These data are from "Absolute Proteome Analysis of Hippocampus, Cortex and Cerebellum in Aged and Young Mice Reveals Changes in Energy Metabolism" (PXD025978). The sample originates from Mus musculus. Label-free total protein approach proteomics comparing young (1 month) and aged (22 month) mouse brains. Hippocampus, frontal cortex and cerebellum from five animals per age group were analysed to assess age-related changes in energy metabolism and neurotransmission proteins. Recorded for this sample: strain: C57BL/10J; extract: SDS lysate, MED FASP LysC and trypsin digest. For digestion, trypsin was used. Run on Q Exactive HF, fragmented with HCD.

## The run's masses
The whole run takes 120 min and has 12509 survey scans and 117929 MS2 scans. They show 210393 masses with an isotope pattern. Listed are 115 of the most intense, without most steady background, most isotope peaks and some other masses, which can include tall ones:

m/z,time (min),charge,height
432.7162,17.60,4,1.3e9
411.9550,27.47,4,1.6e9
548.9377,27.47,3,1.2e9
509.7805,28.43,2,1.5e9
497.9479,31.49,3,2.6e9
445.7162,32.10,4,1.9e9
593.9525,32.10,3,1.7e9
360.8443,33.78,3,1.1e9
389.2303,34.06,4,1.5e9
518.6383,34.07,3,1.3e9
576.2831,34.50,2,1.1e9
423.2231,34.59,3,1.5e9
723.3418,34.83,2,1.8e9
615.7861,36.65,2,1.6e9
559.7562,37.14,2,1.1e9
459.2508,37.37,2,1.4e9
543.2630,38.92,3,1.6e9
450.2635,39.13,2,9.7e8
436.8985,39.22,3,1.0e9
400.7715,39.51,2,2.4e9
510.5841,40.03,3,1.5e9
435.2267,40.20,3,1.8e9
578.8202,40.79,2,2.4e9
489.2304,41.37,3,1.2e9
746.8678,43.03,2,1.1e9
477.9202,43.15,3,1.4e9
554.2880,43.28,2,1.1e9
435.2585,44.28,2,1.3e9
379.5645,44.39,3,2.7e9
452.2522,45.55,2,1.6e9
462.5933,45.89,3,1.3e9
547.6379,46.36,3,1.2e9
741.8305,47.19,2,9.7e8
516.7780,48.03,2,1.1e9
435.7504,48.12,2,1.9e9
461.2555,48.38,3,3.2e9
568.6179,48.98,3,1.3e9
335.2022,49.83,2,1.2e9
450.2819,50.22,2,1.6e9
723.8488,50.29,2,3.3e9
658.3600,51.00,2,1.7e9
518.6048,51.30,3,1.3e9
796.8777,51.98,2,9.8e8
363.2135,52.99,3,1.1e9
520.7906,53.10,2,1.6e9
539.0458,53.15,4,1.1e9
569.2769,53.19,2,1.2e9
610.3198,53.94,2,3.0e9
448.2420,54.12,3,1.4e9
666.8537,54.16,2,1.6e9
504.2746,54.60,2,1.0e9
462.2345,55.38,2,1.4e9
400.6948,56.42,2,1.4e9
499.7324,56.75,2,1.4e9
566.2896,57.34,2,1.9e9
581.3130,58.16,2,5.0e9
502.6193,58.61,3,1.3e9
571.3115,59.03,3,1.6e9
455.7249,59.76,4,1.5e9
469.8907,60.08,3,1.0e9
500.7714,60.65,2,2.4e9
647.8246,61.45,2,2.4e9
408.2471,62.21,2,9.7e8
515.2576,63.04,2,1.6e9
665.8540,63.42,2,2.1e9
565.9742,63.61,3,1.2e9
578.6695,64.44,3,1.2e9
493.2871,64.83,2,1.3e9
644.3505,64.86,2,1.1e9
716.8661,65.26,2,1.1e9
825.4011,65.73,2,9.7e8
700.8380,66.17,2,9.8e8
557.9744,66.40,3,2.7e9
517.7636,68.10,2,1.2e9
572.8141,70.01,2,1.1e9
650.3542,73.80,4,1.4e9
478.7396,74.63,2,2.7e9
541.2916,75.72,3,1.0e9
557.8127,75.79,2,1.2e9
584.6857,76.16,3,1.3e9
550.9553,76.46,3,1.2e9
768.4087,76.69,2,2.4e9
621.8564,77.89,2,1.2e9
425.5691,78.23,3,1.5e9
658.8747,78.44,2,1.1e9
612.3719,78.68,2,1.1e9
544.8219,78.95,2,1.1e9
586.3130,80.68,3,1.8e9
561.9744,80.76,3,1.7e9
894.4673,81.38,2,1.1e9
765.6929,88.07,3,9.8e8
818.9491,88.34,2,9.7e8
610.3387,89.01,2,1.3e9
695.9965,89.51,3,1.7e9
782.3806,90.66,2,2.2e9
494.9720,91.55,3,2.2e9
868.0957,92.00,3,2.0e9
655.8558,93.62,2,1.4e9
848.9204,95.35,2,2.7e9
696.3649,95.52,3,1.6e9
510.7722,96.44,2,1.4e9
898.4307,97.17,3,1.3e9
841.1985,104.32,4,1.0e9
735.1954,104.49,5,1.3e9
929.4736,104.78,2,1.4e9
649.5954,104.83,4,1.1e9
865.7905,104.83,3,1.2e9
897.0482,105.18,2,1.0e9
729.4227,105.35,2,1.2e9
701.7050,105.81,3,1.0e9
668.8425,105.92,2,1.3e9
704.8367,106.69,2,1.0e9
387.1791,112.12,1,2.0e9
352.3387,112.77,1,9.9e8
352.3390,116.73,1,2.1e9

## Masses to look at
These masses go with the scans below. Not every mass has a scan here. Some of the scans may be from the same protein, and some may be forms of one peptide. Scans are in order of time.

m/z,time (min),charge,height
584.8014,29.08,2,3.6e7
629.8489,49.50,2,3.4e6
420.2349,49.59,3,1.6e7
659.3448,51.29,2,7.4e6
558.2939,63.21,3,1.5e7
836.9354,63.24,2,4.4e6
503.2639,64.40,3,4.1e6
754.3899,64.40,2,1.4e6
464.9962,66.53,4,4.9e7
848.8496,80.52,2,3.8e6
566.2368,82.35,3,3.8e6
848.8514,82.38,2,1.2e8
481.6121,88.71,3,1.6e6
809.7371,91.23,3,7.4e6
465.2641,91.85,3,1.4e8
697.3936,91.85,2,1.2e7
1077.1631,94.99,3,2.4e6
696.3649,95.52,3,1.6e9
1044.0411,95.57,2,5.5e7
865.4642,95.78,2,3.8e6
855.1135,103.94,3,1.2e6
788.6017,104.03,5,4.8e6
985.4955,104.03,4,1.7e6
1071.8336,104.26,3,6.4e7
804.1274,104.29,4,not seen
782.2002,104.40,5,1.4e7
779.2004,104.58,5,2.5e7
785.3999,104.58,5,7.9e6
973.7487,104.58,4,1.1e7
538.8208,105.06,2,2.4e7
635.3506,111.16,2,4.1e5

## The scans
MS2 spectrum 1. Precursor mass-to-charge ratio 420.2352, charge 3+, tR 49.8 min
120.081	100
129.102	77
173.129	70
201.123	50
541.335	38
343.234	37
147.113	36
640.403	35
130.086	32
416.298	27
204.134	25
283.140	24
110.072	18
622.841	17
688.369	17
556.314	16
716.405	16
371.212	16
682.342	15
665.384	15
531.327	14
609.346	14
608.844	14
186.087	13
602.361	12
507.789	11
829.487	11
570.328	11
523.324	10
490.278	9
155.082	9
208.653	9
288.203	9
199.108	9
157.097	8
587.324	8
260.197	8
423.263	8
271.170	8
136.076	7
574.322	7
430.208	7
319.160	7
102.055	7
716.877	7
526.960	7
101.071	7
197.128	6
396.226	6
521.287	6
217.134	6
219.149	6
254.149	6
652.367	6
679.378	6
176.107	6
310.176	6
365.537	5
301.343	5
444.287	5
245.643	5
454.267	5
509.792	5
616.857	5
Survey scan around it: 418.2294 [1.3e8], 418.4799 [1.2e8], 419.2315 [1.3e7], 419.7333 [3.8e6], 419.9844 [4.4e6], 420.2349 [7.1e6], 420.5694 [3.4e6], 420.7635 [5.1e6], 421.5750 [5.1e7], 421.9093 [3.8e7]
Top candidate: FPGQLNADLRK (confidence 99%)
Ions assigned:
- y1, 147.113
- y3, 416.298
- y3^2, 208.653
- y4, 531.327
- y5, 602.361
- y6, 716.405
- y7, 829.487
- y9^2, 507.789
- y10^2, 556.314
- y10^3, 371.212
- b4, 430.208
- y1-H2O, 129.102
- y1-NH3, 130.086
- a2, 217.134
- PGQ internal, 283.140
- PGQL internal, 396.226
- Q immonium, 101.071
- F immonium, 120.081

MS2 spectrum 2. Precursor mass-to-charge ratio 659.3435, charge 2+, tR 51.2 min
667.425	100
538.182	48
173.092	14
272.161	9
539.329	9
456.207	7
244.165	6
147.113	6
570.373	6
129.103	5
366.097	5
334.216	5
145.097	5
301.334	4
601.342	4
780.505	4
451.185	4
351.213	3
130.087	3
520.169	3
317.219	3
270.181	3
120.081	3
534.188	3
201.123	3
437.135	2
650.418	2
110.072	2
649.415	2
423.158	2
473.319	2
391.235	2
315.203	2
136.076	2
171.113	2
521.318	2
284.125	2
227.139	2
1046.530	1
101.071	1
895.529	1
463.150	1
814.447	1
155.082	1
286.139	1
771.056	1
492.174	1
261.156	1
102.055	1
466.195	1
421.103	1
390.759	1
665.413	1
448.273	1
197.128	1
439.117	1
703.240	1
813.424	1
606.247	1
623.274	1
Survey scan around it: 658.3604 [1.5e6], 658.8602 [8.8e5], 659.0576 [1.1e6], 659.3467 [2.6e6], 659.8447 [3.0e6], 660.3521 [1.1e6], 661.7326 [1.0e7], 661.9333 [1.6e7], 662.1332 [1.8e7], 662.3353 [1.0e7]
Top candidate: TAVC(triox)DIPPRGLK (confidence 90%)
Ions assigned:
- y1, 147.113
- y3, 317.219
- y4, 473.319
- y5, 570.373
- y6, 667.425
- y6^2, 334.216
- y7, 780.505
- y7^2, 390.759
- y8, 895.529
- y8^2, 448.273
- y9, 1046.530
- b2, 173.092
- b3, 272.161
- b4, 423.158
- b5, 538.182
- y1-H2O, 129.103
- y1-NH3, 130.087
- b2-H2O, 155.082
- b5-H2O, 520.169
- a2, 145.097
- a3, 244.165
- AV internal, 171.113
- PPR internal, 351.213
- VC(triox)D internal, 366.097
- AVC(triox)D internal, 437.135
- PPRGL internal, 521.318

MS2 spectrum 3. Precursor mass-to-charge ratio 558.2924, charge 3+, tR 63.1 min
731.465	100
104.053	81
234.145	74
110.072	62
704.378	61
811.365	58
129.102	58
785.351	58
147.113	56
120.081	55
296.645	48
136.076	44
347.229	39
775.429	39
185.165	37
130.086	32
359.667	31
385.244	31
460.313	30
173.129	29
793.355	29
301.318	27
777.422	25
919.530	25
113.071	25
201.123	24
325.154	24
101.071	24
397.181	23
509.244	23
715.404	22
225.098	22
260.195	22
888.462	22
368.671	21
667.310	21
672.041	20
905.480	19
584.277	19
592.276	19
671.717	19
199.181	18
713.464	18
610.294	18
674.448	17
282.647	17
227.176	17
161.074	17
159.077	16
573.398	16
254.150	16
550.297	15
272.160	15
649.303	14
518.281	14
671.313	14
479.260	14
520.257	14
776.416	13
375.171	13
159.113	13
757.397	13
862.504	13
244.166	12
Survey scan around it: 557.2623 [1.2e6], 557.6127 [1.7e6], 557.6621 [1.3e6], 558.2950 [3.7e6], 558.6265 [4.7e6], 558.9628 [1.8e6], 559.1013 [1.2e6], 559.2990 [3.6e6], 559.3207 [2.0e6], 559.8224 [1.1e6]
Top candidate: HSLGGGTGSGMGTLLISK (confidence 99%)
Ions assigned:
- y1, 147.113
- y2, 234.145
- y3, 347.229
- y4, 460.313
- y5, 573.398
- y6, 674.448
- y7, 731.465
- y8, 862.504
- y9, 919.530
- b2, 225.098
- b6, 509.244
- b7, 610.294
- b8, 667.310
- b10, 811.365
- y1-H2O, 129.102
- y1-NH3, 130.086
- y7-H2O, 713.464
- b7-H2O, 592.276
- b7-H2O^2, 296.645
- b8-H2O, 649.303
- b8-H2O^2, 325.154
- b9-H2O^2, 368.671
- b10-H2O, 793.355
- b10-H2O^2, 397.181
- GT internal, 159.077
- SL-CO internal, 173.129
- LL-CO internal, 199.181
- SL internal, 201.123
- LL internal, 227.176
- GTL-H2O internal, 254.150
- GTL internal, 272.160
- GTLL internal, 385.244
- M immonium, 104.053
- H immonium, 110.072

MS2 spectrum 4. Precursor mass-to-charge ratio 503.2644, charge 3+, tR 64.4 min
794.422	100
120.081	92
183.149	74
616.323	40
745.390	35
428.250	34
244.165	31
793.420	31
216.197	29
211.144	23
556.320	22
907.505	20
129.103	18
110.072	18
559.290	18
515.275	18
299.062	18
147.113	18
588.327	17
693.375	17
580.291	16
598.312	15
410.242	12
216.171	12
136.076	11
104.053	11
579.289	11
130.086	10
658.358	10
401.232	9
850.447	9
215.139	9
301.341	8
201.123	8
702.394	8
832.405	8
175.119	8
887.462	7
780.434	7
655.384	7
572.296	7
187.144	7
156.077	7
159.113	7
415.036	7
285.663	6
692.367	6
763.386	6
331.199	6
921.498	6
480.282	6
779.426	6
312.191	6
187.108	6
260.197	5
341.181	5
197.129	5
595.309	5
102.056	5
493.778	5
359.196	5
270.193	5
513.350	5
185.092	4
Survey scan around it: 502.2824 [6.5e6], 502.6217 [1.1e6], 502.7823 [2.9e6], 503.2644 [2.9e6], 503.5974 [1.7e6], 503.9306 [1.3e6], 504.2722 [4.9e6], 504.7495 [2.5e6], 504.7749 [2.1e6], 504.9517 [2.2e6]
Top candidate: RIMNTFSVMPSPK (confidence 99%)
Ions assigned:
- y1, 147.113
- y2, 244.165
- y3, 331.199
- y4, 428.250
- y5, 559.290
- y6, 658.358
- y7, 745.390
- b2, 270.193
- b3, 401.232
- b4, 515.275
- b5, 616.323
- b6, 763.386
- y1-H2O, 129.103
- y1-NH3, 130.086
- y4-H2O, 410.242
- b5-H2O, 598.312
- b7-H2O, 832.405
- b10-H2O^2, 580.291
- a5, 588.327
- M immonium, 104.053
- F immonium, 120.081

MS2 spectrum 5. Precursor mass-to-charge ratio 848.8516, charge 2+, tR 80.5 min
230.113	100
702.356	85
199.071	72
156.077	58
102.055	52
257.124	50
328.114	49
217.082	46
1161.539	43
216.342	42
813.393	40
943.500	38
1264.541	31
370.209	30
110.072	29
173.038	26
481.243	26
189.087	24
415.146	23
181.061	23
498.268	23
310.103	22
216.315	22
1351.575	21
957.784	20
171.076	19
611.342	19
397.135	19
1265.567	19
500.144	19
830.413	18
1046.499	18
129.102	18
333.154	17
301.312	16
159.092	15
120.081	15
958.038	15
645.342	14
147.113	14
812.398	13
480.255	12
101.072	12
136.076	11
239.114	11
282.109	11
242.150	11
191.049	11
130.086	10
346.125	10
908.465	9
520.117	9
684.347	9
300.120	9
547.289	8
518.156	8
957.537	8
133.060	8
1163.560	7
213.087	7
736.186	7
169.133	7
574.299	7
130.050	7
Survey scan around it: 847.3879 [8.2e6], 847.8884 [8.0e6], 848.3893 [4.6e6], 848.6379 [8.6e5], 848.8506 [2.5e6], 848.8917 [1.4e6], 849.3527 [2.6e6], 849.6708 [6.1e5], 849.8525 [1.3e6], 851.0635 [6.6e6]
Top candidate: ESESCDCLQGFQLTH (confidence 99%)
Ions assigned:
- y1, 156.077
- y2, 257.124
- y3, 370.209
- y4, 498.268
- y5, 645.342
- y6, 702.356
- y7, 830.413
- y8, 943.500
- y9, 1046.499
- y10, 1161.539
- y11, 1264.541
- y12, 1351.575
- b2, 217.082
- b3, 346.125
- y2-H2O, 239.114
- y4-H2O, 480.255
- y4-NH3, 481.243
- y6-H2O, 684.347
- y7-H2O, 812.398
- y7-NH3, 813.393
- b2-H2O, 199.071
- b3-H2O, 328.114
- b4-H2O, 415.146
- b5-H2O, 518.156
- b7-H2O, 736.186
- a1, 102.055
- a2, 189.087
- SC-H2O internal, 173.038
- SC internal, 191.049
- LQ internal, 242.150
- QGF internal, 333.154
- Q immonium, 101.072
- H immonium, 110.072
- F immonium, 120.081

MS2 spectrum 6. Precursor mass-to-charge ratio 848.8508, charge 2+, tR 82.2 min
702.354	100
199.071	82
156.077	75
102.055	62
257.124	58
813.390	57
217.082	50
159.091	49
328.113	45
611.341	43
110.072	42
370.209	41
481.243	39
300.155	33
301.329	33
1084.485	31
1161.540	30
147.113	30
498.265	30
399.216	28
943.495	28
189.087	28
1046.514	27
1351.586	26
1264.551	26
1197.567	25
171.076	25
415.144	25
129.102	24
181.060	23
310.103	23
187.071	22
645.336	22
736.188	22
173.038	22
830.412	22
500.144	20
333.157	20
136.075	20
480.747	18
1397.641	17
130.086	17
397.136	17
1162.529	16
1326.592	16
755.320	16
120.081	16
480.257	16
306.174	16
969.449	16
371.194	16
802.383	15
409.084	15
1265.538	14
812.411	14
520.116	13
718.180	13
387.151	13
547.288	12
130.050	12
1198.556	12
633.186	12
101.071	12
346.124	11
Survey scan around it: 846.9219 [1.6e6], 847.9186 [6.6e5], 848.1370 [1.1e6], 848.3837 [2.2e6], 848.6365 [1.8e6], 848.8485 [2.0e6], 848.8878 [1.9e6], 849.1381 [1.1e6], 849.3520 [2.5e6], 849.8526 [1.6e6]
Same precursor as scan 5, but 2 min later. Recurring here: scan 5's y5, y6, y7, y8, y9, y10, y11 and y12.
Top candidate: ESESCDCLQGFQLTH (confidence 99%)
Ions assigned:
- y1, 156.077
- y2, 257.124
- y3, 370.209
- y4, 498.265
- y5, 645.336
- y6, 702.354
- y7, 830.412
- y8, 943.495
- y9, 1046.514
- y10, 1161.540
- y11, 1264.551
- y12, 1351.586
- b2, 217.082
- b3, 346.124
- y4-H2O, 480.257
- y4-NH3, 481.243
- y7-H2O, 812.411
- y7-NH3, 813.390
- b2-H2O, 199.071
- b3-H2O, 328.113
- b4-H2O, 415.144
- b6-H2O, 633.186
- b7-H2O, 736.188
- a1, 102.055
- a2, 189.087
- QGF internal, 333.157
- SCDC internal, 409.084
- Q immonium, 101.071
- H immonium, 110.072
- F immonium, 120.081

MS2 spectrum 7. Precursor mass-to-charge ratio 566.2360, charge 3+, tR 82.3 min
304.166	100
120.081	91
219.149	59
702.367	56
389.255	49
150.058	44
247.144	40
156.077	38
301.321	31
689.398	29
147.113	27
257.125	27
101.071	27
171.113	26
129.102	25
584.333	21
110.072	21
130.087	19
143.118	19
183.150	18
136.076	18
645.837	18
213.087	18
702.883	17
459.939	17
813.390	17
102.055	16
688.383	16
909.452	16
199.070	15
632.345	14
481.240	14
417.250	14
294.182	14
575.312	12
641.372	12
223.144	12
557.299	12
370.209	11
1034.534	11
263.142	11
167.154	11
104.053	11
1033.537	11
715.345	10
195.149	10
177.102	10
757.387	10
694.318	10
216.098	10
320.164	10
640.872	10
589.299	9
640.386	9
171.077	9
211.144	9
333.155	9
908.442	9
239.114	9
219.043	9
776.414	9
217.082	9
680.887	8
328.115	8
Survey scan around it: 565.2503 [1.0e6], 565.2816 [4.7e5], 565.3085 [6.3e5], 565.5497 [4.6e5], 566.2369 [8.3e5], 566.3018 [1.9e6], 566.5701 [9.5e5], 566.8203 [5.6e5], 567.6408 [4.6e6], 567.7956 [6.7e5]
The same neutral mass as scan 6, in a different charge state and at about the same time. Shared peaks include that scan's b2, y1, y2 and y3.
Top candidate: ESESCDCLQGFQLTH (confidence 90%)
Ions assigned:
- y1, 156.077
- y2, 257.125
- y3, 370.209
- b2, 217.082
- y2-H2O, 239.114
- y4-NH3, 481.240
- y7-NH3, 813.390
- b2-H2O, 199.070
- b3-H2O, 328.115
- a1, 102.055
- QGF internal, 333.155
- Q immonium, 101.071
- H immonium, 110.072
- F immonium, 120.081

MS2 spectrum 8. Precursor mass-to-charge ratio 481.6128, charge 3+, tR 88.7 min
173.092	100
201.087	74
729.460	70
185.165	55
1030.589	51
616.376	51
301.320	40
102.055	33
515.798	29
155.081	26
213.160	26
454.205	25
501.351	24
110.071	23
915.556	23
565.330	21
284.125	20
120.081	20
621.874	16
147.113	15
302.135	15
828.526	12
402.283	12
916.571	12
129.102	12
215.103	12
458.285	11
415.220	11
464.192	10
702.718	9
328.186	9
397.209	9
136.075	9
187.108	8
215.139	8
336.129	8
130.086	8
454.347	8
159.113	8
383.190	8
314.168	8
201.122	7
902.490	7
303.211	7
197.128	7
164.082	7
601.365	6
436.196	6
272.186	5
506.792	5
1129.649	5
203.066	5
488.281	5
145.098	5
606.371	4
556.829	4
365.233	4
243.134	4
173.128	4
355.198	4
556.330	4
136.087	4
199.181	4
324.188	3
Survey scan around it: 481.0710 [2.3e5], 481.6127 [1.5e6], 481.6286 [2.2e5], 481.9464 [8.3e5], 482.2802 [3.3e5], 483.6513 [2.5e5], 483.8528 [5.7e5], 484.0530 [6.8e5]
Top candidate: AELVDSVLDVVRK (confidence 99%)
Ions assigned:
- y1, 147.113
- y2, 303.211
- y3, 402.283
- y4, 501.351
- y5, 616.376
- y6, 729.460
- y6^2, 365.233
- y7, 828.526
- y8, 915.556
- y8^2, 458.285
- y9, 1030.589
- y9^2, 515.798
- y10, 1129.649
- y10^2, 565.330
- y11^2, 621.874
- b2, 201.087
- b3, 314.168
- y1-H2O, 129.102
- y1-NH3, 130.086
- y9-H2O^2, 506.792
- y10-H2O^2, 556.330
- a2, 173.092
- SV-CO internal, 159.113
- LV-CO internal, 185.165
- SV internal, 187.108
- DS internal, 203.066
- LV internal, 213.160
- VD internal, 215.103
- EL-CO internal, 215.139
- EL internal, 243.134
- VDS-H2O internal, 284.125
- VDS internal, 302.135
- LVD internal, 328.186
- LVDS internal, 415.220
- E immonium, 102.055
- y10-H2O^2 13C, 556.829

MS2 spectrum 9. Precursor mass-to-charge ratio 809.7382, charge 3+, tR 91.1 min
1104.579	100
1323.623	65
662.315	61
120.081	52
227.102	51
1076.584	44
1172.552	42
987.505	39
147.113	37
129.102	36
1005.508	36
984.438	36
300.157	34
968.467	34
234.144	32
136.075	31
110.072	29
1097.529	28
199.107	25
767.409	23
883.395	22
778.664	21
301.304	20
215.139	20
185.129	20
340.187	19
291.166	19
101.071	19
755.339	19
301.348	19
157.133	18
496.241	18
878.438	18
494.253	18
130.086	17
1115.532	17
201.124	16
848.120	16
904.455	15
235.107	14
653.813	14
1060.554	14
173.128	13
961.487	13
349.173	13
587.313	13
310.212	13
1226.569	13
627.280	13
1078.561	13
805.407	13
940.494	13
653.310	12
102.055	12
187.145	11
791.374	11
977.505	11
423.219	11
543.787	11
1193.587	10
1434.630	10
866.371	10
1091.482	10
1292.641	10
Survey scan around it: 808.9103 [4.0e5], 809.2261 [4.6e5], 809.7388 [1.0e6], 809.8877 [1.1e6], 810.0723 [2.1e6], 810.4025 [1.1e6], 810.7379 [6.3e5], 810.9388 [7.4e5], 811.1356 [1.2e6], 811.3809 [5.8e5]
Top candidate: GSQQYRALTVPELTQQMFDSK (confidence 99%)
Ions assigned:
- y1, 147.113
- y2, 234.144
- y3, 349.173
- y4, 496.241
- y5, 627.280
- y6, 755.339
- y7, 883.395
- y8, 984.438
- y9, 1097.529
- y10, 1226.569
- y11, 1323.623
- y11^2, 662.315
- b7, 791.374
- b8, 904.455
- b9, 1005.508
- b10, 1104.579
- y1-H2O, 129.102
- y1-NH3, 130.086
- y7-NH3, 866.371
- y11-H2O^2, 653.310
- b9-H2O, 987.505
- b9-H2O^2, 494.253
- b10-H2O^2, 543.787
- a10, 1076.584
- AL-CO internal, 157.133
- TV-CO internal, 173.128
- AL internal, 185.129
- LT-CO internal, 187.145
- PE-CO internal, 199.107
- TV internal, 201.124
- LT internal, 215.139
- PE internal, 227.102
- PEL internal, 340.187
- Q immonium, 101.071
- E immonium, 102.055
- F immonium, 120.081
- Y immonium, 136.075
- y11-H2O^2 13C, 653.813

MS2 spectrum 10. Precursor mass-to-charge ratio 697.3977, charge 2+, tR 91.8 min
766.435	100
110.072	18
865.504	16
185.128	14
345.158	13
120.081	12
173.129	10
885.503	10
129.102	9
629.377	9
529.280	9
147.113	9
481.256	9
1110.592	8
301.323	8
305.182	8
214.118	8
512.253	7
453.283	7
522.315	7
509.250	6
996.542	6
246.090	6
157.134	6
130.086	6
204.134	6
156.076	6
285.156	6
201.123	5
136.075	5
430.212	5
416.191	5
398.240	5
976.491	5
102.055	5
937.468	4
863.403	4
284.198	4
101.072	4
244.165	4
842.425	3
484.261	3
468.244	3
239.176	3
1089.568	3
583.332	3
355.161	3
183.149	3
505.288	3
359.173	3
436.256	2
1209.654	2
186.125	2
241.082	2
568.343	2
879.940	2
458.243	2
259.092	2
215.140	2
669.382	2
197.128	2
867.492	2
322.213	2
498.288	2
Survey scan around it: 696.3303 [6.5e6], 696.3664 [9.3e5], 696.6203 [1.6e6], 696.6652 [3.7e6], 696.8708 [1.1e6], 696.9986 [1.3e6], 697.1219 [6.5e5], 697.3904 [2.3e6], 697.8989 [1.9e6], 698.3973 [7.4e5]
Top candidate: LAVNMVPFPRLH (confidence 90%)
Ions assigned:
- y1, 156.076
- y4, 522.315
- y5, 669.382
- y6, 766.435
- y7, 865.504
- y8, 996.542
- y9, 1110.592
- y10, 1209.654
- b2, 185.128
- b3, 284.198
- b4, 398.240
- b5, 529.280
- y4-NH3, 505.288
- b5-NH3, 512.253
- a2, 157.134
- VN-CO internal, 186.125
- VP internal, 197.128
- VN internal, 214.118
- NM internal, 246.090
- AVN internal, 285.156
- VNM internal, 345.158
- H immonium, 110.072
- F immonium, 120.081

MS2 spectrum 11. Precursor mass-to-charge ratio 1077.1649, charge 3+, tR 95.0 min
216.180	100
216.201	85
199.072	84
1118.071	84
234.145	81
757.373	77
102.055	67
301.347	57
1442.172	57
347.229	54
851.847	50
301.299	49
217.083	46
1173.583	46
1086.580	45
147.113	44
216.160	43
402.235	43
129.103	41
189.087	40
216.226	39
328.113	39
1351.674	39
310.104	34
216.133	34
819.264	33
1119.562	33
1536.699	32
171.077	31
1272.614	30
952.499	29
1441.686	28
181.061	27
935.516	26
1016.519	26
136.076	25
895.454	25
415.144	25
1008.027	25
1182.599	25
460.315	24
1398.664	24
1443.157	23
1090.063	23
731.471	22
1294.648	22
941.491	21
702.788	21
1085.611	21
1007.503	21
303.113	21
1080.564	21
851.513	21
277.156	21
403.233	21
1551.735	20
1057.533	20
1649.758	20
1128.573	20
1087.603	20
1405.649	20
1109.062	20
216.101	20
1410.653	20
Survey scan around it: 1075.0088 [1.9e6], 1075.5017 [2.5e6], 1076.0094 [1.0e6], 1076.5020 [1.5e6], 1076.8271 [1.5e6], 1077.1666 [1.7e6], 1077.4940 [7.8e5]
Relative to scan 3, the neutral mass is about 1556.62 Da heavier. Shared peaks include scan 3's y1, y2, y3, y4 and y7.
Top candidate: ESESCDCLQGFQLTHSLGGGTGSGM(ox)GTLLISK (confidence 90%)
Ions assigned:
- y1, 147.113
- y2, 234.145
- y3, 347.229
- y4, 460.315
- y7, 731.471
- y9, 935.516
- y14, 1294.648
- y15, 1351.674
- y19^2, 895.454
- y23^2, 1118.071
- b2, 217.083
- y1-H2O, 129.103
- y2-H2O, 216.133
- y21-NH3^2, 1007.503
- y22-H2O^2, 1080.564
- y23-H2O^2, 1109.062
- y24-NH3^2, 1173.583
- b2-H2O, 199.072
- b3-H2O, 328.113
- b4-H2O, 415.144
- a1, 102.055
- a2, 189.087

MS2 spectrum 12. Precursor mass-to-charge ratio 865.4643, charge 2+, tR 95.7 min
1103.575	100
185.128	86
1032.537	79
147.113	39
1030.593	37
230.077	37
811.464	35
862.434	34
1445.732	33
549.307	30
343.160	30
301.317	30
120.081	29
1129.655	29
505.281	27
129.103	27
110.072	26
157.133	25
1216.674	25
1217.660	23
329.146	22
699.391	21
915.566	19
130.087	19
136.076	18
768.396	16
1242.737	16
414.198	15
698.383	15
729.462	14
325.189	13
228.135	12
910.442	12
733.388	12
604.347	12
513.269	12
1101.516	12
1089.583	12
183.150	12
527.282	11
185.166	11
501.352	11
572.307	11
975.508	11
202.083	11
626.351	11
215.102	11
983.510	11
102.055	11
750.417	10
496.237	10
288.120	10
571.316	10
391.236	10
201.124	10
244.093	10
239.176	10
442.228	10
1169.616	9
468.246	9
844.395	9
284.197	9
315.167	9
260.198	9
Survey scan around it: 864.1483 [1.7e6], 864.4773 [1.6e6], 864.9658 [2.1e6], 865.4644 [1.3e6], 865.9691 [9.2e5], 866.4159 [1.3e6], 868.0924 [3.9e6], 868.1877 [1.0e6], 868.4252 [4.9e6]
Against scan 8, the neutral mass is about 287.10 Da heavier. Shared peaks include scan 8's y1, y4, y6, y8, y9 and y10.
Top candidate: TEGAELVDSVLDVVRK (confidence 90%)
Ions assigned:
- y1, 147.113
- y4, 501.352
- y6, 729.462
- y8, 915.566
- y9, 1030.593
- y10, 1129.655
- y11, 1242.737
- y14^2, 750.417
- b3, 288.120
- y1-H2O, 129.103
- y1-NH3, 130.087
- E immonium, 102.055

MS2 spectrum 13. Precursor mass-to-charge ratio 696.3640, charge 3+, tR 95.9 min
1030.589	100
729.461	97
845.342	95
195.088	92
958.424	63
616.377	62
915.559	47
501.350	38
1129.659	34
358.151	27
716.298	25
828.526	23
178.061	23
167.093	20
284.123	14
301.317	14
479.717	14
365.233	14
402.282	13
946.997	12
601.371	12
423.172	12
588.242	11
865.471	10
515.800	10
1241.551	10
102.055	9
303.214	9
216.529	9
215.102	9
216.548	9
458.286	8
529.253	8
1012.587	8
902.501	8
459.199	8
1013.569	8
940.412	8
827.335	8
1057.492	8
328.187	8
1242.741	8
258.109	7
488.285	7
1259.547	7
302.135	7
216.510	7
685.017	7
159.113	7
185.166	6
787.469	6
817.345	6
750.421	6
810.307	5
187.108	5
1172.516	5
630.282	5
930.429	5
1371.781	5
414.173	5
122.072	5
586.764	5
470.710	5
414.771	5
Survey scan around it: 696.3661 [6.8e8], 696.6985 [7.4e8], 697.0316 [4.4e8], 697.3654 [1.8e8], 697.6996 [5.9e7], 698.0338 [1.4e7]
Compared with scan 12, this peptide measures about 357.16 Da heavier. Recurring here: that scan's y4, y6, y8, y9, y10, y11 and y14^2.
Top candidate: GHYTEGAELVDSVLDVVRK (confidence 99%)
Ions assigned:
- y2, 303.214
- y3, 402.282
- y4, 501.350
- y5, 616.377
- y6, 729.461
- y6^2, 365.233
- y7, 828.526
- y7^2, 414.771
- y8, 915.559
- y8^2, 458.286
- y9, 1030.589
- y9^2, 515.800
- y10, 1129.659
- y11, 1242.741
- y12, 1371.781
- y14^2, 750.421
- y16^2, 865.471
- y17^2, 946.997
- b2, 195.088
- b3, 358.151
- b4, 459.199
- b5, 588.242
- b7, 716.298
- b8, 845.342
- b8^2, 423.172
- b9, 958.424
- b9^2, 479.717
- b10, 1057.492
- b10^2, 529.253
- b11, 1172.516
- b11^2, 586.764
- b12, 1259.547
- b12^2, 630.282
- y9-H2O, 1012.587
- y9-NH3, 1013.569
- b8-H2O, 827.335
- b8-H2O^2, 414.173
- b9-H2O, 940.412
- b9-H2O^2, 470.710
- b12-H2O, 1241.551
- a2, 167.093
- a8, 817.345
- a9, 930.429
- SV-CO internal, 159.113
- SV internal, 187.108
- VD internal, 215.102
- EGA internal, 258.109
- VDS-H2O internal, 284.123
- VDS internal, 302.135
- LVD internal, 328.187
- E immonium, 102.055

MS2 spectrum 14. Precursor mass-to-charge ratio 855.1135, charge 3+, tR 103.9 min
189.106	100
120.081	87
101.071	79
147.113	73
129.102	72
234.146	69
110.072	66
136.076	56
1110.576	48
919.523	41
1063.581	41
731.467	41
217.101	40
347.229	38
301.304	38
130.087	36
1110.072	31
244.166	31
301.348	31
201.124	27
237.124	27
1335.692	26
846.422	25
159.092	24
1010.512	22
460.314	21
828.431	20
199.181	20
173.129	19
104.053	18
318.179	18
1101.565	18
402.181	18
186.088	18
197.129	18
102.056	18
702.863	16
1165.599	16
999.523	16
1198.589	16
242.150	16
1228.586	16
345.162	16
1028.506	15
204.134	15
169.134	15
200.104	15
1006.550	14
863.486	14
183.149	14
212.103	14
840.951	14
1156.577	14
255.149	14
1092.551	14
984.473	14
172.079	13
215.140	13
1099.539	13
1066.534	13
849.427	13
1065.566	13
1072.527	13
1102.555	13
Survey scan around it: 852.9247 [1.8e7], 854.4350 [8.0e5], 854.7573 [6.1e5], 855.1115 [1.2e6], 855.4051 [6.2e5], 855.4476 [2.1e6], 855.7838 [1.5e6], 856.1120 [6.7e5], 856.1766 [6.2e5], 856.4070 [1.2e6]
Relative to scan 3, this peptide measures about 890.46 Da heavier. Recurring here: scan 3's y1, y2, y3, y4, y7 and y9.
Top candidate: CLQGFQLTHSLGGGTGSGMGTLLISK (confidence 90%)
Ions assigned:
- y1, 147.113
- y2, 234.146
- y3, 347.229
- y4, 460.314
- y7, 731.467
- y9, 919.523
- y10, 1006.550
- y11, 1063.581
- y15, 1335.692
- y23^2, 1110.072
- b2, 217.101
- b3, 345.162
- b4, 402.181
- b9, 1028.506
- b24^2, 1165.599
- y1-H2O, 129.102
- y1-NH3, 130.087
- y18-NH3^2, 828.431
- y21-NH3^2, 999.523
- y23-NH3^2, 1101.565
- b24-H2O^2, 1156.577
- a2, 189.106
- prec-NH3^3, 849.427
- SL-CO internal, 173.129
- QG internal, 186.088
- LT-H2O internal, 197.129
- SL internal, 201.124
- LT internal, 215.140
- LQ internal, 242.150
- Q immonium, 101.071
- M immonium, 104.053
- H immonium, 110.072
- F immonium, 120.081
- y23^2 13C, 1110.576

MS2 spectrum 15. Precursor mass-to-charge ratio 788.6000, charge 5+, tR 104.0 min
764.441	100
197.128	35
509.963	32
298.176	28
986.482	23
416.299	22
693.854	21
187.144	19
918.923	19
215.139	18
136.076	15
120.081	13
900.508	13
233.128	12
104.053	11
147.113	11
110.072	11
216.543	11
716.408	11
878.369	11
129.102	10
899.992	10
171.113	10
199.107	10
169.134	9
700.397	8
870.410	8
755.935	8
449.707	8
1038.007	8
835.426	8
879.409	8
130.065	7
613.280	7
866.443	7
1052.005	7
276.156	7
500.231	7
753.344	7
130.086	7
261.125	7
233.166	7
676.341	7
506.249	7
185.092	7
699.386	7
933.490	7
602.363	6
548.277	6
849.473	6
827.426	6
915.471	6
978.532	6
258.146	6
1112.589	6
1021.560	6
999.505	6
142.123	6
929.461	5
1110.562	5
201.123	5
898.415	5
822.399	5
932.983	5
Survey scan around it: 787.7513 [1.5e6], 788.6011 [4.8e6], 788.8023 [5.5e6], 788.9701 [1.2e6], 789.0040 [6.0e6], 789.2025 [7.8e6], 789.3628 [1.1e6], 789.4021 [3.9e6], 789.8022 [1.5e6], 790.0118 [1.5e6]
Top candidate: LTTPTYGDLNHLVSATM(ox)SGVTTC(diox)LRFPGQLNADLRK (confidence 25%); another sequence or form (confidence 75%)
Ions assigned:
- y1, 147.113
- y3, 416.299
- y5, 602.363
- y6, 716.408
- y13^2, 764.441
- y13^3, 509.963
- y16^2, 932.983
- b2, 215.139
- b20^2, 1038.007
- y1-H2O, 129.102
- y1-NH3, 130.086
- y13-NH3^2, 755.935
- b2-H2O, 197.128
- b3-H2O, 298.176
- a2, 187.144
- TP-CO internal, 171.113
- TP internal, 199.107
- VT internal, 201.123
- VSA internal, 258.146
- M immonium, 104.053
- H immonium, 110.072
- F immonium, 120.081
- Y immonium, 136.076
- y16^2 13C, 933.490

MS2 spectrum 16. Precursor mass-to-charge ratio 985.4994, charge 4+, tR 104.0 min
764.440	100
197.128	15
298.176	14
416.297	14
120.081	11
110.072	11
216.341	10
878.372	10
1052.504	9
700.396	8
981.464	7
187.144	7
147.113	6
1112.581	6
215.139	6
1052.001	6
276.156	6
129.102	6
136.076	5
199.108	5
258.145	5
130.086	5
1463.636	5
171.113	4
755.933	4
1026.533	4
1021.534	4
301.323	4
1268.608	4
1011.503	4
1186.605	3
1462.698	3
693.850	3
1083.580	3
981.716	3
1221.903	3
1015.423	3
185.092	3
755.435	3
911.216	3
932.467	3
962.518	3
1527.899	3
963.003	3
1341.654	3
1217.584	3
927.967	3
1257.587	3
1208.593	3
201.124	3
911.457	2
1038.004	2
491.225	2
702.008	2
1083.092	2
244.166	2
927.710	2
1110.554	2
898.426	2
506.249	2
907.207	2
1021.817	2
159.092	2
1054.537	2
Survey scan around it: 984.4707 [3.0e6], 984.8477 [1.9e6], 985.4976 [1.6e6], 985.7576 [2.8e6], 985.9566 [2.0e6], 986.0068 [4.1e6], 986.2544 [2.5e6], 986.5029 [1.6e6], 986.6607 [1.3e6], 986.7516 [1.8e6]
Top candidate: LTTPTYGDLNHLVSATM(ox)SGVTTC(diox)LRFPGQLNADLRK (confidence 20%); LTTPTYGDLNHLVSATMSGVTTC(diox)LRFP(ox)GQLNADLRK (confidence 5%); another sequence or form (confidence 75%)
Ions assigned, assuming the first:
- y1, 147.113
- y3, 416.297
- y13^2, 764.440
- y19^2, 1054.537
- y33^3, 1208.593
- b2, 215.139
- b20^2, 1038.004
- y1-H2O, 129.102
- y1-NH3, 130.086
- y13-H2O^2, 755.435
- y13-NH3^2, 755.933
- b2-H2O, 197.128
- b3-H2O, 298.176
- a2, 187.144
- TP-CO internal, 171.113
- TP internal, 199.108
- VT internal, 201.124
- VSA internal, 258.145
- H immonium, 110.072
- F immonium, 120.081
- Y immonium, 136.076

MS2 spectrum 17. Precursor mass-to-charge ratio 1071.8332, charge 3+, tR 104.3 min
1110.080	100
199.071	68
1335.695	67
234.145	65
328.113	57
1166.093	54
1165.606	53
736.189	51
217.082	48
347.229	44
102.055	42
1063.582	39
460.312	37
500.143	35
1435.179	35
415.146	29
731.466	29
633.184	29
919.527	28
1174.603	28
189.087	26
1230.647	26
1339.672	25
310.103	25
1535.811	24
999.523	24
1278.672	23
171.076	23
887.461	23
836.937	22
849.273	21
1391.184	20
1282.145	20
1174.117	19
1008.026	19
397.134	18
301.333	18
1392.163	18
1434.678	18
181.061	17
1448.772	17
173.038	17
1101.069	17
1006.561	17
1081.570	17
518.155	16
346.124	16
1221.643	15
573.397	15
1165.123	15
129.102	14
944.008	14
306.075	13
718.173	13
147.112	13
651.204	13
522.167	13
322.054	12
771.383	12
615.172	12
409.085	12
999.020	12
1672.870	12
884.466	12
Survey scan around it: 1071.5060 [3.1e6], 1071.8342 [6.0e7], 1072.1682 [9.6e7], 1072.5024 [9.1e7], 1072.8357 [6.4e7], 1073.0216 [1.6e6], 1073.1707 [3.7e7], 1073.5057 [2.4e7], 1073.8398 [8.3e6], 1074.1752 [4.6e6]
Relative to scan 11, the neutral mass is about 16.00 Da lighter. The peaks in common include that scan's b2, y1, y2, y3, y4 and y7. Shifted by that mass, divided by the ion's charge: that scan's y9 to 919.527, y14 to 1278.672, y15 to 1335.695, y19^2 to 887.461, y23^2 to 1110.080.
Top candidate: ESESCDCLQGFQLTHSLGGGTGSGMGTLLISK (confidence 99%)
Ions assigned:
- y1, 147.112
- y2, 234.145
- y3, 347.229
- y4, 460.312
- y5, 573.397
- y7, 731.466
- y9, 919.527
- y10, 1006.561
- y11, 1063.582
- y13, 1221.643
- y14, 1278.672
- y15, 1335.695
- y16, 1448.772
- y17, 1535.811
- y18, 1672.870
- y18^2, 836.937
- y19^2, 887.461
- y20^2, 944.008
- y21^2, 1008.026
- y22^2, 1081.570
- y23^2, 1110.080
- y24^2, 1174.117
- y25^2, 1230.647
- y26^2, 1282.145
- y27^2, 1339.672
- y28^2, 1391.184
- y29^2, 1434.678
- b2, 217.082
- b3, 346.124
- y1-H2O, 129.102
- y21-H2O^2, 999.020
- y21-NH3^2, 999.523
- y23-H2O^2, 1101.069
- b2-H2O, 199.071
- b3-H2O, 328.113
- b4-H2O, 415.146
- b5-H2O, 518.155
- b6-H2O, 633.184
- b7-H2O, 736.189
- b8-H2O, 849.273
- a1, 102.055
- a2, 189.087
- SCD internal, 306.075
- CDC internal, 322.054
- SCDC internal, 409.085
- y29^2 13C, 1435.179

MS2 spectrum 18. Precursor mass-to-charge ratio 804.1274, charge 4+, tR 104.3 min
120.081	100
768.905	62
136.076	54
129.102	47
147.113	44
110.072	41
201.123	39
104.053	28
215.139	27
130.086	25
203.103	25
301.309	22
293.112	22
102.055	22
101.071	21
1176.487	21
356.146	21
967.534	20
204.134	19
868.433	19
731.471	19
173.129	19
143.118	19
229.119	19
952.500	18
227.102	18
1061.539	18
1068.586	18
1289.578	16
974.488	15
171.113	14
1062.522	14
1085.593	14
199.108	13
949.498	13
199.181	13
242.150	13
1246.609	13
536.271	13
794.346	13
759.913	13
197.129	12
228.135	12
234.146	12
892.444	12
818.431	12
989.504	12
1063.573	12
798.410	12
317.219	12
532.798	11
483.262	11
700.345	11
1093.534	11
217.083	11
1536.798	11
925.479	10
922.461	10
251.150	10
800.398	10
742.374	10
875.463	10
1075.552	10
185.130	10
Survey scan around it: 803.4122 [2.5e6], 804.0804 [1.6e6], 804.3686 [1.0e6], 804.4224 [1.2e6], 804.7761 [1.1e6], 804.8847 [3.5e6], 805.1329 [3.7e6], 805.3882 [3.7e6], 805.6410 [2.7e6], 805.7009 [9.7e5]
Same neutral mass as scan 17, at another charge and at about the same time. The peaks in common include that scan's b2, y1, y2, y7 and y11.
Top candidate: ESESCDCLQGFQLTHSLGGGTGSGMGTLLISK (confidence 60%); another sequence or form (confidence 40%)
Ions assigned:
- y1, 147.113
- y2, 234.146
- y7, 731.471
- y11, 1063.573
- b2, 217.083
- b24^2, 1176.487
- y1-H2O, 129.102
- y1-NH3, 130.086
- a1, 102.055
- LGG internal, 228.135
- Q immonium, 101.071
- M immonium, 104.053
- H immonium, 110.072
- F immonium, 120.081

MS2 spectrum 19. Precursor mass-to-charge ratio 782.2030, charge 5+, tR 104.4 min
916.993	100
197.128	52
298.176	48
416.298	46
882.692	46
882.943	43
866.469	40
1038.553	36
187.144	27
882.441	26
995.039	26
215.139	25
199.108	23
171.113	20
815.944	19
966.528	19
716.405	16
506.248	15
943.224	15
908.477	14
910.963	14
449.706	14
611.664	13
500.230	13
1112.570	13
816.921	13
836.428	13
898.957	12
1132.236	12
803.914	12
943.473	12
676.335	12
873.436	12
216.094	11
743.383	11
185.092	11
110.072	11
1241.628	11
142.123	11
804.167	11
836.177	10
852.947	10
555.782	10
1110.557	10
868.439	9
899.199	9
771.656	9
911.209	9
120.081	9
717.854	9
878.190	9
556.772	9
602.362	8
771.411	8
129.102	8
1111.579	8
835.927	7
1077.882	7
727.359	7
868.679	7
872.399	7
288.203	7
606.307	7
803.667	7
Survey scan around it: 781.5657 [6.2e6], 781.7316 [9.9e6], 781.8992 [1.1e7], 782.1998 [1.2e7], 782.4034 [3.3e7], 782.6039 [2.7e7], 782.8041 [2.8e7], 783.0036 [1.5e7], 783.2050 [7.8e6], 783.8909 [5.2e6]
Against scan 1, this peptide measures about 2648.29 Da heavier. Recurring here: that scan's y3, y5 and y6.
Top candidate: LTTPTYGDLNHLVSATM(ox)SGVTTCLRFPGQLNADLRK (confidence 90%)
Ions assigned:
- y3, 416.298
- y5, 602.362
- y6, 716.405
- y14^2, 815.944
- y15^2, 866.469
- y16^2, 916.993
- y16^3, 611.664
- y17^2, 966.528
- y18^2, 995.039
- y19^2, 1038.553
- y23^2, 1241.628
- b2, 215.139
- y1-H2O, 129.102
- y16-NH3^2, 908.477
- b2-H2O, 197.128
- b3-H2O, 298.176
- a2, 187.144
- TP-CO internal, 171.113
- TP internal, 199.108
- H immonium, 110.072
- F immonium, 120.081

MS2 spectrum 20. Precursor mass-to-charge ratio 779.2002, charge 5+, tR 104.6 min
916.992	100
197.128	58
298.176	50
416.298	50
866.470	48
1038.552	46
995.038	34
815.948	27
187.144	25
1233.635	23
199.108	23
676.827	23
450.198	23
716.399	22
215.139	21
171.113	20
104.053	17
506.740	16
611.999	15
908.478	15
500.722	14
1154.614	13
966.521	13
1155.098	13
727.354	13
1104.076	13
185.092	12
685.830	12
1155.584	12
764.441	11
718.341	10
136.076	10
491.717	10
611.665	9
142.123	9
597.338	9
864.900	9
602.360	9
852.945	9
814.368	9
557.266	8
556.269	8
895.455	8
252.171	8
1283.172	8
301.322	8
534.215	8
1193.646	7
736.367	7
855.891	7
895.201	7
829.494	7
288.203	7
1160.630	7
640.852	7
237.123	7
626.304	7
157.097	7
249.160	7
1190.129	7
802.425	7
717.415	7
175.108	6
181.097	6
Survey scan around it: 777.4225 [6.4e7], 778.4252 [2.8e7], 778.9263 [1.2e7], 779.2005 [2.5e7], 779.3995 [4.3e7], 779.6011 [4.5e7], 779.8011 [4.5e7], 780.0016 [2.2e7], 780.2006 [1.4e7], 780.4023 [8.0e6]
Relative to scan 19, this peptide measures about 15.01 Da lighter. Recurring here: scan 19's y6, y14^2, y15^2, y16^2, y16^3, y17^2, y18^2 and y19^2.
Top candidate: LTTPTYGDLN(deam)HLVSATMSGVTTCLRFPGQLNADLRK (confidence 65%); LTTPTYGDLNHLVSATMSGVTTCLRFPGQLNADLRK picked at isotope +1 (confidence 10%); another sequence or form (confidence 25%)
Ions assigned, assuming the first:
- y3, 416.298
- y5, 602.360
- y6, 716.399
- y7, 829.494
- y13^2, 764.441
- y14^2, 815.948
- y15^2, 866.470
- y16^2, 916.992
- y16^3, 611.665
- y17^2, 966.521
- y18^2, 995.038
- y19^2, 1038.552
- y20^2, 1104.076
- y22^2, 1190.129
- y23^2, 1233.635
- y24^2, 1283.172
- b2, 215.139
- y16-NH3^2, 908.478
- b2-H2O, 197.128
- b3-H2O, 298.176
- a2, 187.144
- GV internal, 157.097
- TP-CO internal, 171.113
- TP-H2O internal, 181.097
- TP internal, 199.108
- M immonium, 104.053
- Y immonium, 136.076
- y16^3 13C, 611.999

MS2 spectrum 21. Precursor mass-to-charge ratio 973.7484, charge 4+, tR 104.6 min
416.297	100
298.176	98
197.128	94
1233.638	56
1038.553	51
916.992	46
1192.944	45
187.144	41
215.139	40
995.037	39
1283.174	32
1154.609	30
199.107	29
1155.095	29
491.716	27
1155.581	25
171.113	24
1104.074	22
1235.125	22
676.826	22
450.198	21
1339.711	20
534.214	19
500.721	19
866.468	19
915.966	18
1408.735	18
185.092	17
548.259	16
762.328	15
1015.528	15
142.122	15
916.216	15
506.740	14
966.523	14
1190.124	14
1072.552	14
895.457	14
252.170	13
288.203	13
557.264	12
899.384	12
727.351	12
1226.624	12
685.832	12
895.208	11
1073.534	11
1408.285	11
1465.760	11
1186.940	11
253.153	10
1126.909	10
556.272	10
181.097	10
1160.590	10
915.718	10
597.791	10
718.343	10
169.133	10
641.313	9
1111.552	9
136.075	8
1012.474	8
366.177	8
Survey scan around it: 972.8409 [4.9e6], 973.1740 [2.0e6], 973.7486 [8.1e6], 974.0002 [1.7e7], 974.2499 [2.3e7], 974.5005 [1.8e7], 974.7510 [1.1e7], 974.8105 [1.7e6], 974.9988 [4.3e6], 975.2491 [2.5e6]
Against scan 19, the neutral mass is about 15.01 Da lighter. Shared peaks include scan 19's b2, y3, y15^2, y16^2, y17^2, y18^2 and y19^2.
Top candidate: LTTPTYGDLN(deam)HLVSATMSGVTTCLRFPGQLNADLRK (confidence 85%); another sequence or form (confidence 15%)
Ions assigned:
- y3, 416.297
- y15^2, 866.468
- y16^2, 916.992
- y17^2, 966.523
- y18^2, 995.037
- y19^2, 1038.553
- y20^2, 1104.074
- y21^2, 1154.609
- y22^2, 1190.124
- y23^2, 1233.638
- y24^2, 1283.174
- y25^2, 1339.711
- y27^2, 1465.760
- y30^3, 1072.552
- y31^3, 1126.909
- y32^3, 1160.590
- y33^3, 1192.944
- y34^3, 1226.624
- b2, 215.139
- b2-H2O, 197.128
- b3-H2O, 298.176
- b13-H2O, 1408.735
- a2, 187.144
- TP-CO internal, 171.113
- TP-H2O internal, 181.097
- TP internal, 199.107
- LN(deam)H internal, 366.177
- Y immonium, 136.075

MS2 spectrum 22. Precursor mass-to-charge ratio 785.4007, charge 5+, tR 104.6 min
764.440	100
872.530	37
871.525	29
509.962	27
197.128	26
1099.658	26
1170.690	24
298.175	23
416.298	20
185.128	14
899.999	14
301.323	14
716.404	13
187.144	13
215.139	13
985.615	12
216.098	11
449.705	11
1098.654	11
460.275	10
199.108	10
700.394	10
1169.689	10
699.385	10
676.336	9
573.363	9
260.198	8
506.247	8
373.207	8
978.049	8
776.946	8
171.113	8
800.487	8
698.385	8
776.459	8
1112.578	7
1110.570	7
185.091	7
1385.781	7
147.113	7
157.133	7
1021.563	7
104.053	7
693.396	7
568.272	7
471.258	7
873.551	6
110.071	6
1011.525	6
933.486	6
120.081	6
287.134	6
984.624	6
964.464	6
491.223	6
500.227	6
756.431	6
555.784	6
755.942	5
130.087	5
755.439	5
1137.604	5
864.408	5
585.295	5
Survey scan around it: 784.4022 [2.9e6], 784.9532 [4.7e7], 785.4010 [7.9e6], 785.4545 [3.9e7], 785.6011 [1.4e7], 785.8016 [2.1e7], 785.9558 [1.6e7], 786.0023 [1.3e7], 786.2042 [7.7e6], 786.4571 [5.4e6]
Top candidate: no confident match

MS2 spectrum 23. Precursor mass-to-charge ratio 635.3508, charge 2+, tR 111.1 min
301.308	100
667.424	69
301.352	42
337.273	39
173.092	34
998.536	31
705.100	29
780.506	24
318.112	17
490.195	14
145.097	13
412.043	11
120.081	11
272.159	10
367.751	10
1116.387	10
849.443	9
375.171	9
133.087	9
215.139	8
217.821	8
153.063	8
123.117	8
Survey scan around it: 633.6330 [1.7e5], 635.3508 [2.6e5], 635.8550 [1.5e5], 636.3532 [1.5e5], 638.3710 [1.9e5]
Compared with scan 2, this peptide measures about 47.99 Da lighter. Shared peaks include that scan's b2, b3, y6 and y7. Moved by the same mass: scan 2's b4 to 375.171, b5 to 490.195, y9 to 998.536.
Top candidate: TAVCDIPPRGLK (confidence 90%)
Ions assigned:
- y6, 667.424
- y7, 780.506
- y9, 998.536
- b2, 173.092
- b3, 272.159
- b4, 375.171
- b5, 490.195
- a2, 145.097
- VCD internal, 318.112

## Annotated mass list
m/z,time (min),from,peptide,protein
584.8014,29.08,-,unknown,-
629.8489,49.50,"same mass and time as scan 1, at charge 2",FPGQLNADLRK,Tubb2a (or a close relative)
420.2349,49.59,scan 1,FPGQLNADLRK,Tubb2a (or a close relative)
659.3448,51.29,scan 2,TAVC(triox)DIPPRGLK,Tubb2a (or a close relative)
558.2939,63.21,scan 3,HSLGGGTGSGMGTLLISK,Tubb2a (or a close relative)
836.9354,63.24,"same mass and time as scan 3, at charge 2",HSLGGGTGSGMGTLLISK,Tubb2a (or a close relative)
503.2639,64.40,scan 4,RIMNTFSVMPSPK,Tubb2a (or a close relative)
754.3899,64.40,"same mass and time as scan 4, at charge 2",RIMNTFSVMPSPK,Tubb2a (or a close relative)
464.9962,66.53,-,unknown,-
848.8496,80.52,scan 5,ESESCDCLQGFQLTH,Tubb2a (or a close relative)
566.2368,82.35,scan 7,ESESCDCLQGFQLTH,Tubb2a (or a close relative)
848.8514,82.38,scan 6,ESESCDCLQGFQLTH,Tubb2a (or a close relative)
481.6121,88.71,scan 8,AELVDSVLDVVRK,Tubb2a (or a close relative)
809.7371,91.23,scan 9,GSQQYRALTVPELTQQMFDSK,Tubb2a (or a close relative)
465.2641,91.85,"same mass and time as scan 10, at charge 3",LAVNMVPFPRLH,Tubb2a (or a close relative)
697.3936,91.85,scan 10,LAVNMVPFPRLH,Tubb2a (or a close relative)
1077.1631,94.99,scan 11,ESESCDCLQGFQLTHSLGGGTGSGM(ox)GTLLISK,Tubb2a (or a close relative)
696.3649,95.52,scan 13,GHYTEGAELVDSVLDVVRK,Tubb2a (or a close relative)
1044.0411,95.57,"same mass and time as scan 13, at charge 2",GHYTEGAELVDSVLDVVRK,Tubb2a (or a close relative)
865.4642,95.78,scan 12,TEGAELVDSVLDVVRK,Tubb2a (or a close relative)
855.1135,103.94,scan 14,CLQGFQLTHSLGGGTGSGMGTLLISK,Tubb2a (or a close relative)
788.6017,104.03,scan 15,LTTPTYGDLNHLVSATM(ox)SGVTTC(diox)LRFPGQLNADLRK (only a guess),"Tubb2a (or a close relative), if the peptide is right"
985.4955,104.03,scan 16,LTTPTYGDLNHLVSATM(ox)SGVTTC(diox)LRFPGQLNADLRK (only a guess),"Tubb2a (or a close relative), if the peptide is right"
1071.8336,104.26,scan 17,ESESCDCLQGFQLTHSLGGGTGSGMGTLLISK,Tubb2a (or a close relative)
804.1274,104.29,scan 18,ESESCDCLQGFQLTHSLGGGTGSGMGTLLISK (uncertain),"Tubb2a (or a close relative), if the peptide is right"
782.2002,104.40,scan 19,LTTPTYGDLNHLVSATM(ox)SGVTTCLRFPGQLNADLRK,Tubb2a (or a close relative)
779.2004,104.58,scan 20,LTTPTYGDLN(deam)HLVSATMSGVTTCLRFPGQLNADLRK (uncertain),"Tubb2a (or a close relative), if the peptide is right"
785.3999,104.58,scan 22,unknown,-
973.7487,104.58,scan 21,LTTPTYGDLN(deam)HLVSATMSGVTTCLRFPGQLNADLRK,Tubb2a (or a close relative)
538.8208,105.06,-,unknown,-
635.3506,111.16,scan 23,TAVCDIPPRGLK,Tubb2a (or a close relative)

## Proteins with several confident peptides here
- Scans 1, 2, 3, 4, 5, 6, 7, 8, 9, 10, 11, 12, 13, 14, 17, 19, 21 and 23: 13 peptides of Tubulin beta-2A chain (Tubb2a, Q7TMM9). These scans cover residues 104-154, 162-174, 217-264, 277-297 and 351-362 of its 445 residues. Each could also come from a close relative. Scans 15, 16, 18 and 20 may belong here too.